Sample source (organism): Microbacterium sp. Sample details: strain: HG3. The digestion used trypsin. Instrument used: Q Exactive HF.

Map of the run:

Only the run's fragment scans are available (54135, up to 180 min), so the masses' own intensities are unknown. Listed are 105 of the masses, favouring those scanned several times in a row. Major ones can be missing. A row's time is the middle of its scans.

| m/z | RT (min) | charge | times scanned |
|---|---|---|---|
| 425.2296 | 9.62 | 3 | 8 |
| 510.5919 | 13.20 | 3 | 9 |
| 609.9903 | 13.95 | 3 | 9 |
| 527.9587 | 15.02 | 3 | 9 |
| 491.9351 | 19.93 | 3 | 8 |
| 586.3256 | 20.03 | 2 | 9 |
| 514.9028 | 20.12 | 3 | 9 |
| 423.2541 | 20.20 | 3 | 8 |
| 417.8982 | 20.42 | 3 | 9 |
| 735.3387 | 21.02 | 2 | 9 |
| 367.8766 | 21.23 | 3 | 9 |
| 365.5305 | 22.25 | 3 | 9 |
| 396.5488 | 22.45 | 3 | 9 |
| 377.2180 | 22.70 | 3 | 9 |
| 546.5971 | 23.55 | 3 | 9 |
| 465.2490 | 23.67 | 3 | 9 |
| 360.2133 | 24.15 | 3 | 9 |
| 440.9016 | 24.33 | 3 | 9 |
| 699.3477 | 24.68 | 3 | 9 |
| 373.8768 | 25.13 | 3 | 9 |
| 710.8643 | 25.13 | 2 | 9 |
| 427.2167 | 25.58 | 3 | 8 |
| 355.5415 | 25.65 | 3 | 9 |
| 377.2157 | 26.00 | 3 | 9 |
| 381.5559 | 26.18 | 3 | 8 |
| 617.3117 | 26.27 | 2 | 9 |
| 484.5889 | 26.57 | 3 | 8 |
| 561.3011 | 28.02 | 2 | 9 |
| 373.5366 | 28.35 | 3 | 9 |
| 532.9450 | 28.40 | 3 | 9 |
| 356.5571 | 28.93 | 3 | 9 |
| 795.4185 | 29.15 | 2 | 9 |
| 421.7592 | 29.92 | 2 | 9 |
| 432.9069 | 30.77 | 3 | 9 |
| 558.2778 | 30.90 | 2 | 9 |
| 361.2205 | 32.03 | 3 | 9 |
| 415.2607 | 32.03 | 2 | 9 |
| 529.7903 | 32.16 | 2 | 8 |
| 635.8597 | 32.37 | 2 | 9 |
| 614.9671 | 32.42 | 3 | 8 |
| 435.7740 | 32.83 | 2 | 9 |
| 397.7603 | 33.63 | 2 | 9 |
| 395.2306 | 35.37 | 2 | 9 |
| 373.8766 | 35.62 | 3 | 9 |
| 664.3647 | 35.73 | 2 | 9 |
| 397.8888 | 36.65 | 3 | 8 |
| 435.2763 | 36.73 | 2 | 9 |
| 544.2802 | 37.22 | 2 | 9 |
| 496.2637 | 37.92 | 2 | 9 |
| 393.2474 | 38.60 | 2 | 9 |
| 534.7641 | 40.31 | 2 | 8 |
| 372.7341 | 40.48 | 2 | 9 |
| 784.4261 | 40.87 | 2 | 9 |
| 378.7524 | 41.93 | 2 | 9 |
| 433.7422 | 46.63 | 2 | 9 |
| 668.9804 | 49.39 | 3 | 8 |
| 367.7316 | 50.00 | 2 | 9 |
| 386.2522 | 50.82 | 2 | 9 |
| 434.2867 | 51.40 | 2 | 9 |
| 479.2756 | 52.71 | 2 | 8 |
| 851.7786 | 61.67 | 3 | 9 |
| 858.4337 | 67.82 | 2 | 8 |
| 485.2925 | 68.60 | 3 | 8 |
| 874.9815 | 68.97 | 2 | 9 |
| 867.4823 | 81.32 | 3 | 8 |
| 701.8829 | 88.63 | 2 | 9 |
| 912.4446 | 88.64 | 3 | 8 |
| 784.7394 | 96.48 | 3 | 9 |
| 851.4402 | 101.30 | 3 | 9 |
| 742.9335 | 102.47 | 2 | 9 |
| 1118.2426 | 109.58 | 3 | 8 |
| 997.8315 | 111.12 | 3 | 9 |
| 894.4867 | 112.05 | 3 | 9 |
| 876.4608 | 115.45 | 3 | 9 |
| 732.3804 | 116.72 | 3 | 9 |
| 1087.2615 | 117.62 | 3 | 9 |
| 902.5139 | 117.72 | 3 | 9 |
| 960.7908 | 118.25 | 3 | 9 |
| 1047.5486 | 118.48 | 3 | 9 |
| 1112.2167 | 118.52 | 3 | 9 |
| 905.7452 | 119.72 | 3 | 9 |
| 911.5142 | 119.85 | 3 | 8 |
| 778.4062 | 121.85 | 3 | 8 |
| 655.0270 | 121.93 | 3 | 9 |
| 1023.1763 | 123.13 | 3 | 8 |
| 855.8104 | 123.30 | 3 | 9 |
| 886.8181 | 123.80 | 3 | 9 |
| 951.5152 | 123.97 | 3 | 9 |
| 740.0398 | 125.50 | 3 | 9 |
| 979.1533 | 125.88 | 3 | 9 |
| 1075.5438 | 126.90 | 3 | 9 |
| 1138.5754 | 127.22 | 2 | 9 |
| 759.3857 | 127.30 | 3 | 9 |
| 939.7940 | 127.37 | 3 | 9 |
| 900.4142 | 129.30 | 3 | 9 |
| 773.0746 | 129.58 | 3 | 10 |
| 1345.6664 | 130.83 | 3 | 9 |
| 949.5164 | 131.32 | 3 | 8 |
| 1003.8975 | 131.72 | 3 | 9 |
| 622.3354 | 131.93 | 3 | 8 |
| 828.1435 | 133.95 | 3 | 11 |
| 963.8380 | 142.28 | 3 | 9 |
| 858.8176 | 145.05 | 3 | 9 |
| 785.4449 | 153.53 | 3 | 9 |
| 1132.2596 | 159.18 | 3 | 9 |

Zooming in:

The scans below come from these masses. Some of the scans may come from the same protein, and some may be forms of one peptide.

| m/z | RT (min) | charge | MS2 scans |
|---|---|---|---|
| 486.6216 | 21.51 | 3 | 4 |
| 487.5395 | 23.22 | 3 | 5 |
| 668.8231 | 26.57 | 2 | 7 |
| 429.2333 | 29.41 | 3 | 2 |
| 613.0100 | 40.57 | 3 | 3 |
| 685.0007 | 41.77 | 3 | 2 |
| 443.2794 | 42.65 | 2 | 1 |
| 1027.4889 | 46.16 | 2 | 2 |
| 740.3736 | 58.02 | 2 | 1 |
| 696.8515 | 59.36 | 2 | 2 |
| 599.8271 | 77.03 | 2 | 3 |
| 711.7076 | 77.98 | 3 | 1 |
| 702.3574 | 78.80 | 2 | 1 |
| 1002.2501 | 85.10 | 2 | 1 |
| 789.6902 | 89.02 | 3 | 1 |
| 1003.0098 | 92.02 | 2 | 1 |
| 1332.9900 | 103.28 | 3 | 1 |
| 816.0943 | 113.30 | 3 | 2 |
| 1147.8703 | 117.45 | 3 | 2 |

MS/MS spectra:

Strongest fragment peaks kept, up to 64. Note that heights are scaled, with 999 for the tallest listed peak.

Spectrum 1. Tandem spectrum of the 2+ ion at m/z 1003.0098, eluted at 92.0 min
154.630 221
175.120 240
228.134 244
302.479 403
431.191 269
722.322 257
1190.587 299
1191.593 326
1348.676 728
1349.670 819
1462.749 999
Annotated peaks:
y(1)	175.120
y(6)	722.322
y(11)	1190.587
y(13)	1348.676
b(4)	431.191
y(11) iso1	1191.593
y(13) iso1	1349.670
Candidate sequences:
1. STQNILSAANAVIGNNFDR, fairly confident
Protein: DNA 3'-5' helicase (PWF71_04700, A0AAJ5VD16, Microbacterium maritypicum)

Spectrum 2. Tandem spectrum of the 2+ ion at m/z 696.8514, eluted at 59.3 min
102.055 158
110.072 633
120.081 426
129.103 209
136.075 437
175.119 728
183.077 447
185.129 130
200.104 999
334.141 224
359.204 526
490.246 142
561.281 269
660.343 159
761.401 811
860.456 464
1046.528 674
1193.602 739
Annotated peaks:
y(1)	175.119
y(3)	359.204
y(4)	490.246
y(5)	561.281
y(6)	660.343
y(7)	761.401
y(8)	860.456
y(10)	1046.528
y(11)	1193.602
b(2)	200.104
b(2)-NH3	183.077
int. FGE	334.141
immonium E	102.055
immonium F	120.081
Candidate sequences:
1. AQFGEVTVAMPSR, confident
Protein: DNA 3'-5' helicase (PWF71_04700, A0AAJ5VD16, Microbacterium maritypicum)

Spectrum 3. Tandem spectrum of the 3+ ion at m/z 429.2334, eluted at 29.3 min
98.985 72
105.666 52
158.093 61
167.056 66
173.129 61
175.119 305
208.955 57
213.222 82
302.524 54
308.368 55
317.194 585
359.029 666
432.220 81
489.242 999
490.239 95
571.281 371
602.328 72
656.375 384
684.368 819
Annotated peaks:
y(1)	175.119
y(3)	317.194
y(4)	432.220
y(5)	489.242
y(6)	602.328
b(5)	571.281
b(6)	684.368
y(1)-NH3	158.093
a(6)	656.375
Candidate sequences:
1. ERVEGLIGDAAR, confident
Protein: DNA 3'-5' helicase (PWF71_04700, A0AAJ5VD16, Microbacterium maritypicum)

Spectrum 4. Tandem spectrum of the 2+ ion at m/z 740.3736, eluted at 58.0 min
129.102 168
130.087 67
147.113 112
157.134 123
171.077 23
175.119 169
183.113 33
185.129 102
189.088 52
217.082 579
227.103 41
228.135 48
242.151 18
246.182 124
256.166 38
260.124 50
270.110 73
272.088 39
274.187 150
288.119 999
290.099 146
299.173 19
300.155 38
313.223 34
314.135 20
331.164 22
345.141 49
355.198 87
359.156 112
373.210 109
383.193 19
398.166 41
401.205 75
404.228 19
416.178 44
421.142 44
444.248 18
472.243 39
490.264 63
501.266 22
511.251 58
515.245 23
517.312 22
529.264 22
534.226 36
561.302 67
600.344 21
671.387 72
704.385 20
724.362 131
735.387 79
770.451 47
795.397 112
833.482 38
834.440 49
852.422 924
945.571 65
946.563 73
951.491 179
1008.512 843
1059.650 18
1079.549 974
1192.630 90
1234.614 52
Annotated peaks:
y(1)	175.119
y(2)	274.187
y(4)	490.264
y(5)	561.302
y(6)	724.362
y(7)	795.397
y(8)	852.422
y(9)	951.491
y(10)	1008.512
y(11)	1079.549
y(12)	1192.630
b(2)	217.082
b(3)	288.119
b(4)	401.205
b(5)	472.243
b(6)	529.264
b(3)-H2O	270.110
b(4)-H2O	383.193
b(6)-H2O	511.251
a(2)	189.088
a(3)	260.124
a(4)	373.210
a(5)	444.248
a(6)	501.266
int. AI-CO	157.134
int. AI	185.129
int. AGV	228.135
int. IAG	242.151
int. AIA	256.166
int. DAI	300.155
Candidate sequences:
1. TDAIAGVGAYASEVR, confident
Probably co-isolated: SSDMILKLETDVK (2+, m/z 739.89): y(1) 147.113, y(2) 246.182, b(3) 290.099, b(4) 421.142, b(5) 534.226, y(6) 704.385

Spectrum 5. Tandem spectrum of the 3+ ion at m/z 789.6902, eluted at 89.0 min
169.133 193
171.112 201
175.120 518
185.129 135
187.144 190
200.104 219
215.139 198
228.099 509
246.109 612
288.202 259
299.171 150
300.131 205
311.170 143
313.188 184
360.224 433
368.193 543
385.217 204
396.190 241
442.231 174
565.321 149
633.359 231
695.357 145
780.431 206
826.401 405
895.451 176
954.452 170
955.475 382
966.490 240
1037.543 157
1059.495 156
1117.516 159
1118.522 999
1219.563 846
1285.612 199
Annotated peaks: nothing assigned
Candidate sequences: no confident match
A peptide near this m/z would explain some peaks: SGTLTYQMMFELR (2+, m/z 788.88): y(1) 175.120, b(3) 246.109, y(2) 288.202, y(5) 695.357, y(6) 826.401, y(7) 954.452, y(8) 1117.516

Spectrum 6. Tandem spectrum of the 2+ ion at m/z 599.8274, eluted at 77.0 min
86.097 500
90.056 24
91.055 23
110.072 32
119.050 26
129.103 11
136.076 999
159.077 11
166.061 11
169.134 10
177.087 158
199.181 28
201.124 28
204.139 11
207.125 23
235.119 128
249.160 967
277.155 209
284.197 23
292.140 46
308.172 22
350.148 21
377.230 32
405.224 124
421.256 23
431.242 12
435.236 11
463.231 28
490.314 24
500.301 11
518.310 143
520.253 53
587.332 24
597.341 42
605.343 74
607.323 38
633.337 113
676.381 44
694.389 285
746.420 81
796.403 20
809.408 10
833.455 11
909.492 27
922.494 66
Annotated peaks:
y(1)	90.056
y(2)	177.087
y(6)	597.341
y(7)	694.389
y(8)	809.408
y(9)	922.494
b(2)	277.155
b(7)	796.403
b(8)	909.492
y(2)-H2O	159.077
y(7)-H2O	676.381
a(2)	249.160
int. IS	201.124
int. PH-CO	207.125
int. PH	235.119
int. GLI	284.197
int. PHG	292.140
int. HGL	308.172
int. DPH	350.148
int. PHGL	405.224
int. HGLI	421.256
int. IDPH	463.231
int. PHGLI	518.310
int. PHGLIS	605.343
immonium L/I	86.097
immonium H	110.072
immonium Y	136.076
Candidate sequences:
1. YIIDPHGLISA, confident

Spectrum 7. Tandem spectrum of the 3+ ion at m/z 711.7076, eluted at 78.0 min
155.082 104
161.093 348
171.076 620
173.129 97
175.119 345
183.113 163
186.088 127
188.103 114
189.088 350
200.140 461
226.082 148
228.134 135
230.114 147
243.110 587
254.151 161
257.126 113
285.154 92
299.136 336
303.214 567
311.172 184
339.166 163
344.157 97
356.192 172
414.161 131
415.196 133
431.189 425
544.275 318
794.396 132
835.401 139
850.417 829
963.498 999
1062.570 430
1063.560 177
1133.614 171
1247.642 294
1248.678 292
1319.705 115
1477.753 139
Against scan 1, the neutral mass is about 128.10 Da heavier. Recurring here: that scan's b(4). Moved by the same mass: scan 1's y(1) to 303.214 (y(2) here), y(6) to 850.417 (y(7) here).
Annotated peaks:
y(2)	303.214
y(7)	850.417
y(8)	963.498
y(9)	1062.570
y(10)	1133.614
y(11)	1247.642
b(2)	189.088
b(4)	431.189
b(5)	544.275
b(2)-H2O	171.076
b(3)-H2O	299.136
b(4)-NH3	414.161
a(2)	161.093
int. AN	186.088
int. NI-CO	200.140
int. NI	228.134
int. TQ	230.114
int. QN	243.110
int. AAN	257.126
int. NAV	285.154
int. TQN	344.157
int. QNI	356.192
Candidate sequences:
1. STQNILSAANAVIGNNFDRK, fairly confident
Protein: DNA 3'-5' helicase (PWF71_04700, A0AAJ5VD16, Microbacterium maritypicum)

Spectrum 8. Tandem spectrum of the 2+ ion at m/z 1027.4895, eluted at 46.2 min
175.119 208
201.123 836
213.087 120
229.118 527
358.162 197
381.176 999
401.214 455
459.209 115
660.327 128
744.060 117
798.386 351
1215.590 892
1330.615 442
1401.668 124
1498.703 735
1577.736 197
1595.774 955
Annotated peaks:
y(1)	175.119
y(3)	401.214
y(6)	660.327
y(11)	1215.590
y(12)	1330.615
y(13)	1401.668
y(14)	1498.703
y(15)	1595.774
y(15)²⁺	798.386
b(2)	229.118
b(3)	358.162
b(4)	459.209
y(15)-H2O	1577.736
a(2)	201.123
int. PPAN(deam)	381.176
Candidate sequences:
1. DIETPPAN(deam)GEQLQSTAPER, confident

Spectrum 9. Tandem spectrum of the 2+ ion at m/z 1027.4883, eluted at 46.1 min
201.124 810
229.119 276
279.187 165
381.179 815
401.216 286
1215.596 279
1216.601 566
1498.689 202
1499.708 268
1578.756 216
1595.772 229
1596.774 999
Same precursor as scan 8 and at about the same time. The peaks in common include that scan's b(2), y(3), y(11) and y(15).
Annotated peaks:
y(3)	401.216
y(11)	1215.596
y(15)	1595.772
b(2)	229.119
y(15)-NH3	1578.756
a(2)	201.124
int. PPAN(deam)	381.179
Candidate sequences:
1. DIETPPAN(deam)GEQLQSTAPER, leaning
2. DIETPPANGEQ(deam)LQSTAPER, doubtful

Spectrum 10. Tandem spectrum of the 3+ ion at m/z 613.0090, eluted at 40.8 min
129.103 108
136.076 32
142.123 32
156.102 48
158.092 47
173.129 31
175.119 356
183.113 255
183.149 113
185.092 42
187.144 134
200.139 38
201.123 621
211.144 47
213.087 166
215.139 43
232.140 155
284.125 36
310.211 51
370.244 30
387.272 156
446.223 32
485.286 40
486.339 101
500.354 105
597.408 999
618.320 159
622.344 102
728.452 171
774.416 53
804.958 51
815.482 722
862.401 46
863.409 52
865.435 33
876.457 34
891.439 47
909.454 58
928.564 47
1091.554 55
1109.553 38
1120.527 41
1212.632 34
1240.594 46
Annotated peaks:
y(1)	175.119
y(3)	387.272
y(4)	500.354
y(5)	597.408
y(6)	728.452
y(7)	815.482
y(8)	928.564
b(2)	215.139
b(4)	485.286
b(5)	622.344
b(8)	909.454
b(11)	1240.594
y(1)-NH3	158.092
y(3)-NH3	370.244
b(8)-H2O	891.439
b(8)-H2O²⁺	446.223
b(10)-H2O	1091.554
a(2)	187.144
int. IS-CO	173.129
int. IS-H2O	183.113
int. PI-CO	183.149
int. IS	201.123
int. PI	211.144
int. PIV	310.211
Candidate sequences:
1. LTNRHEGTISMPIVIR, confident

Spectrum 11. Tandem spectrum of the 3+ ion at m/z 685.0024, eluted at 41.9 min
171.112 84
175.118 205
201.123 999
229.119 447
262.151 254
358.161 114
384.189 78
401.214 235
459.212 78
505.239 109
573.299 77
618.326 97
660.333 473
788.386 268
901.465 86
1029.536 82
Relative to scan 8, this peptide measures about 0.98 Da lighter. The peaks in common include that scan's b(2), b(3), b(4), y(1), y(3) and y(6).
Annotated peaks:
y(1)	175.118
y(3)	401.214
y(5)	573.299
y(6)	660.333
y(7)	788.386
y(8)	901.465
y(9)	1029.536
b(2)	229.119
b(3)	358.161
b(4)	459.212
y(3)-NH3	384.189
a(2)	201.123
Candidate sequences:
1. DIETPPANGEQLQSTAPER, confident

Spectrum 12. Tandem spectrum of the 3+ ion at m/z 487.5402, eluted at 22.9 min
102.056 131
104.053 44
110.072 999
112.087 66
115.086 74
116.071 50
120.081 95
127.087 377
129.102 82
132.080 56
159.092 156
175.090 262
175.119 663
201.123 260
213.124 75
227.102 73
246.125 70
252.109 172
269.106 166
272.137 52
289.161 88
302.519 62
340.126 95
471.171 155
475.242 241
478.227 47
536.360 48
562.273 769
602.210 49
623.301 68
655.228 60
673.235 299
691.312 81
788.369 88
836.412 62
Annotated peaks:
y(1)	175.119
y(2)	289.161
y(3)	475.242
y(4)	562.273
y(5)	691.312
y(6)	788.369
b(6)	673.235
y(2)-NH3	272.137
b(6)-H2O	655.228
a(2)	175.090
int. PE	227.102
int. MH	269.106
int. HSD	340.126
immonium E	102.056
immonium M	104.053
immonium H	110.072
immonium R-NH3	112.087
immonium W	159.092
Candidate sequences:
1. AMMHSDPESWNR, confident

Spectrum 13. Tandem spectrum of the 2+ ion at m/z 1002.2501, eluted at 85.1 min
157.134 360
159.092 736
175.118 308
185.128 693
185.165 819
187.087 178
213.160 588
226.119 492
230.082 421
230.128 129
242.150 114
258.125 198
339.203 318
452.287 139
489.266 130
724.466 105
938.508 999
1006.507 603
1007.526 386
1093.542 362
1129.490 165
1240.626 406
Annotated peaks: nothing assigned
Candidate sequences: not identified

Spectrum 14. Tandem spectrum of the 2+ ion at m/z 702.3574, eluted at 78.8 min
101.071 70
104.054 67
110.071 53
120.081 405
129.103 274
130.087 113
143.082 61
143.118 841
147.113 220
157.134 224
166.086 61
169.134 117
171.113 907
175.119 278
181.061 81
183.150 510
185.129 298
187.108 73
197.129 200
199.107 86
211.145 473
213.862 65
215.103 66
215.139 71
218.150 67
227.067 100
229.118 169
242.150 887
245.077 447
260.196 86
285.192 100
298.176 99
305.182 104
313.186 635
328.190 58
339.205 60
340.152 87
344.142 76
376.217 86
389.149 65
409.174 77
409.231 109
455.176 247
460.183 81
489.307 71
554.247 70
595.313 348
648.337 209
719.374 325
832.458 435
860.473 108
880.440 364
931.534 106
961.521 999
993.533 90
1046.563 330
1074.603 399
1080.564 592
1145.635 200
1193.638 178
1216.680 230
Annotated peaks:
y(1)	147.113
y(2)	260.196
y(5)	648.337
y(6)	719.374
y(7)	832.458
y(8)	931.534
y(9)	1046.563
b(2)	245.077
y(1)-H2O	129.103
y(1)-NH3	130.087
b(2)-H2O	227.067
b(3)-H2O	340.152
b(4)-H2O	455.176
b(5)-H2O	554.247
immonium Q	101.071
immonium M	104.054
Candidate sequences:
1. EDIDVLAMQEIK, confident
Protein: Exodeoxyribonuclease III (PWF71_15720, A0AAJ5VAL3, Microbacterium maritypicum)

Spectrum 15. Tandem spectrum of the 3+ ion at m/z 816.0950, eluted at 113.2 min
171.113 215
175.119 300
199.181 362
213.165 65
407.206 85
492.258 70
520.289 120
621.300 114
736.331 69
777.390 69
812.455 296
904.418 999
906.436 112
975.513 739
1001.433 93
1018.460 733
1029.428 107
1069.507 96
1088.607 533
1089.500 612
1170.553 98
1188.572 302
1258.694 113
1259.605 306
Annotated peaks:
y(1)	175.119
y(4)	492.258
y(5)	621.300
y(6)	736.331
y(8)	904.418
y(9)	1018.460
y(10)	1089.500
y(11)	1188.572
y(12)	1259.605
b(8)	812.455
b(9)	975.513
b(10)	1088.607
b(12)	1258.694
y(9)-NH3	1001.433
y(11)-H2O	1170.553
int. VA	171.113
Candidate sequences:
1. AEIKDALAYLVAVANPADEMSVR, leaning
2. AEIKDALAYLVAVANPADEM(ox)AVR, doubtful
Protein: DNA 3'-5' helicase (PWF71_04700, A0AAJ5VD16, Microbacterium maritypicum), if the peptide is right

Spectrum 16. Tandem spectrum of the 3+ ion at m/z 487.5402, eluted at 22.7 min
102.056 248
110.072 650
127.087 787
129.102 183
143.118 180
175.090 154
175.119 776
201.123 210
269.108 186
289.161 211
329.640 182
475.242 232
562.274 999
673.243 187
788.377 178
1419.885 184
The same precursor as scan 12 and at about the same time. Shared peaks include scan 12's b(6), y(1), y(2), y(3), y(4) and y(6).
Annotated peaks:
y(1)	175.119
y(2)	289.161
y(3)	475.242
y(4)	562.274
y(6)	788.377
b(6)	673.243
a(2)	175.090
int. MH	269.108
immonium E	102.056
immonium H	110.072
Candidate sequences:
1. AMMHSDPESWNR, fairly confident

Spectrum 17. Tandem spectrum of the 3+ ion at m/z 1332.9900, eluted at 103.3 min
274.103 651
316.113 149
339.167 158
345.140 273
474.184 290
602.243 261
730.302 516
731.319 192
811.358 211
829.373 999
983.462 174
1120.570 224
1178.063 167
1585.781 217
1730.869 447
Annotated peaks:
y(15)	1730.869
b(3)	274.103
b(4)	345.140
b(5)	474.184
b(6)	602.243
b(7)	730.302
b(8)	829.373
b(8)-H2O	811.358
int. DAE	316.113
Candidate sequences:
1. ASDAEQQVATLTSELVDAPQPDGEEAPSRQQFEAILR, tentative

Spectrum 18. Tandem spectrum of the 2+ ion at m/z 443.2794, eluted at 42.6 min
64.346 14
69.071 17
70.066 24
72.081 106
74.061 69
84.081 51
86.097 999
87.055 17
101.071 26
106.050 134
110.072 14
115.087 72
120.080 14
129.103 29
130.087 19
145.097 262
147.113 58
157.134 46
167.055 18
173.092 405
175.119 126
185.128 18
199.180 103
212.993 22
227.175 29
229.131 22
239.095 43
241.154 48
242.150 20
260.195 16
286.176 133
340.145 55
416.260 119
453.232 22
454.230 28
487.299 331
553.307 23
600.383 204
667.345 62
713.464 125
Annotated peaks:
y(1)	175.119
y(4)	416.260
y(5)	487.299
y(6)	600.383
y(7)	713.464
b(2)	173.092
b(3)	286.176
y(2)-NH3	229.131
a(1)	74.061
a(2)	145.097
int. AL-CO	157.134
int. AL	185.128
int. LL-CO	199.180
int. LL	227.175
int. AAV	242.150
immonium V	72.081
immonium L/I	86.097
Candidate sequences:
1. TALLAAVAR, confident

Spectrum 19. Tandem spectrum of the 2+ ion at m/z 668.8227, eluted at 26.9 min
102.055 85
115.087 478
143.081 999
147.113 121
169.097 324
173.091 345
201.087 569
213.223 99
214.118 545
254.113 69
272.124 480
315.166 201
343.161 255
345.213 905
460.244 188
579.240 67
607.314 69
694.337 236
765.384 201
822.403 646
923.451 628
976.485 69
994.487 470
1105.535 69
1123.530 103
Annotated peaks:
y(1)	147.113
y(3)	345.213
y(4)	460.244
y(5)	607.314
y(6)	694.337
y(7)	765.384
y(8)	822.403
y(9)	923.451
y(10)	994.487
y(11)	1123.530
b(2)	143.081
b(3)	214.118
b(4)	343.161
y(10)-H2O	976.485
y(11)-H2O	1105.535
a(2)	115.087
a(4)	315.166
int. AT	173.091
int. AE	201.087
int. AAE-H2O	254.113
int. AAE	272.124
immonium E	102.055
Candidate sequences:
1. AAAEATGASFDPTK, confident

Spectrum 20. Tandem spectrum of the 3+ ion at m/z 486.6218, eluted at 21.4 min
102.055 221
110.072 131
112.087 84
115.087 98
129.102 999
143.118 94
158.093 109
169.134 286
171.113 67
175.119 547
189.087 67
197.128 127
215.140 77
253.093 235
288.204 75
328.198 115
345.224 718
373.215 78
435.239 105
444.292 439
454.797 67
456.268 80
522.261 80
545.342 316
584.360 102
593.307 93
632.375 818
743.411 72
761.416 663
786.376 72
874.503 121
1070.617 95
Annotated peaks:
y(1)	175.119
y(2)	288.204
y(3)	345.224
y(4)	444.292
y(5)	545.342
y(6)	632.375
y(7)	761.416
y(8)	874.503
y(10)	1070.617
b(5)	584.360
y(1)-NH3	158.093
y(3)-NH3	328.198
y(7)-H2O	743.411
int. GI-CO	143.118
int. PV-CO	169.134
int. GI	171.113
int. ST	189.087
int. PV	197.128
int. MKPV	456.268
immonium E	102.055
immonium R-NH3	112.087
Candidate sequences:
1. KMKPVIESTVGIR, confident

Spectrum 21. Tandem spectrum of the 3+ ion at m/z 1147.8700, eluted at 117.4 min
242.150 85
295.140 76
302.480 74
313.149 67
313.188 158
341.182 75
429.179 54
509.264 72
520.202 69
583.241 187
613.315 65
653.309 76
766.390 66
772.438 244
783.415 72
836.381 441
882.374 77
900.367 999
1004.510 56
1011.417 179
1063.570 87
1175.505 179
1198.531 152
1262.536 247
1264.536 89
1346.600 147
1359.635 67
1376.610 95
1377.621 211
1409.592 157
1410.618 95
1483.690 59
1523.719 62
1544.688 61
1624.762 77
Annotated peaks: nothing assigned
Candidate sequences: none found

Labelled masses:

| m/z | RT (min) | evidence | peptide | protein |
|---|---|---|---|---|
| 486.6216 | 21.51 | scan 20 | KMKPVIESTVGIR | - |
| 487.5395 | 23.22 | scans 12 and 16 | AMMHSDPESWNR | - |
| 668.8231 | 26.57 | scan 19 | AAAEATGASFDPTK | - |
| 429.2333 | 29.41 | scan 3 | ERVEGLIGDAAR | DNA 3'-5' helicase (A0AAJ5VD16) |
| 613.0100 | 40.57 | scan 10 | LTNRHEGTISMPIVIR | - |
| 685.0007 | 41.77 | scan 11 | DIETPPANGEQLQSTAPER | - |
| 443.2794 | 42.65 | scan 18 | TALLAAVAR | - |
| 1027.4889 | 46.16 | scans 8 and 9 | DIETPPAN(deam)GEQLQSTAPER | - |
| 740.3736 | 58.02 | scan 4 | TDAIAGVGAYASEVR | - |
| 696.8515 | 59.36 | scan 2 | AQFGEVTVAMPSR | DNA 3'-5' helicase (A0AAJ5VD16) |
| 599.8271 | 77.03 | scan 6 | YIIDPHGLISA | - |
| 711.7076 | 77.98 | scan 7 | STQNILSAANAVIGNNFDRK | DNA 3'-5' helicase (A0AAJ5VD16) |
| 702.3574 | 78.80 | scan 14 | EDIDVLAMQEIK | Exodeoxyribonuclease III (A0AAJ5VAL3) |
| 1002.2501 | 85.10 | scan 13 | not assigned | - |
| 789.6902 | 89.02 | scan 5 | not assigned | - |
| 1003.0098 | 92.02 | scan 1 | STQNILSAANAVIGNNFDR | DNA 3'-5' helicase (A0AAJ5VD16) |
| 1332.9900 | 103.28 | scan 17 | ASDAEQQVATLTSELVDAPQPDGEEAPSRQQFEAILR (uncertain) | - |
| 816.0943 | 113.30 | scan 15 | AEIKDALAYLVAVANPADEMSVR (uncertain) | DNA 3'-5' helicase (A0AAJ5VD16), if the peptide is right |
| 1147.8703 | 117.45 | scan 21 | not assigned | - |

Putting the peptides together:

- Scans 1, 2, 3 and 7: 4 peptides of DNA 3'-5' helicase (PWF71_04700, A0AAJ5VD16, Microbacterium maritypicum). These scans cover residues 91-102, 340-359 and 678-690 of its 824 residues. Scan 15 may belong here too.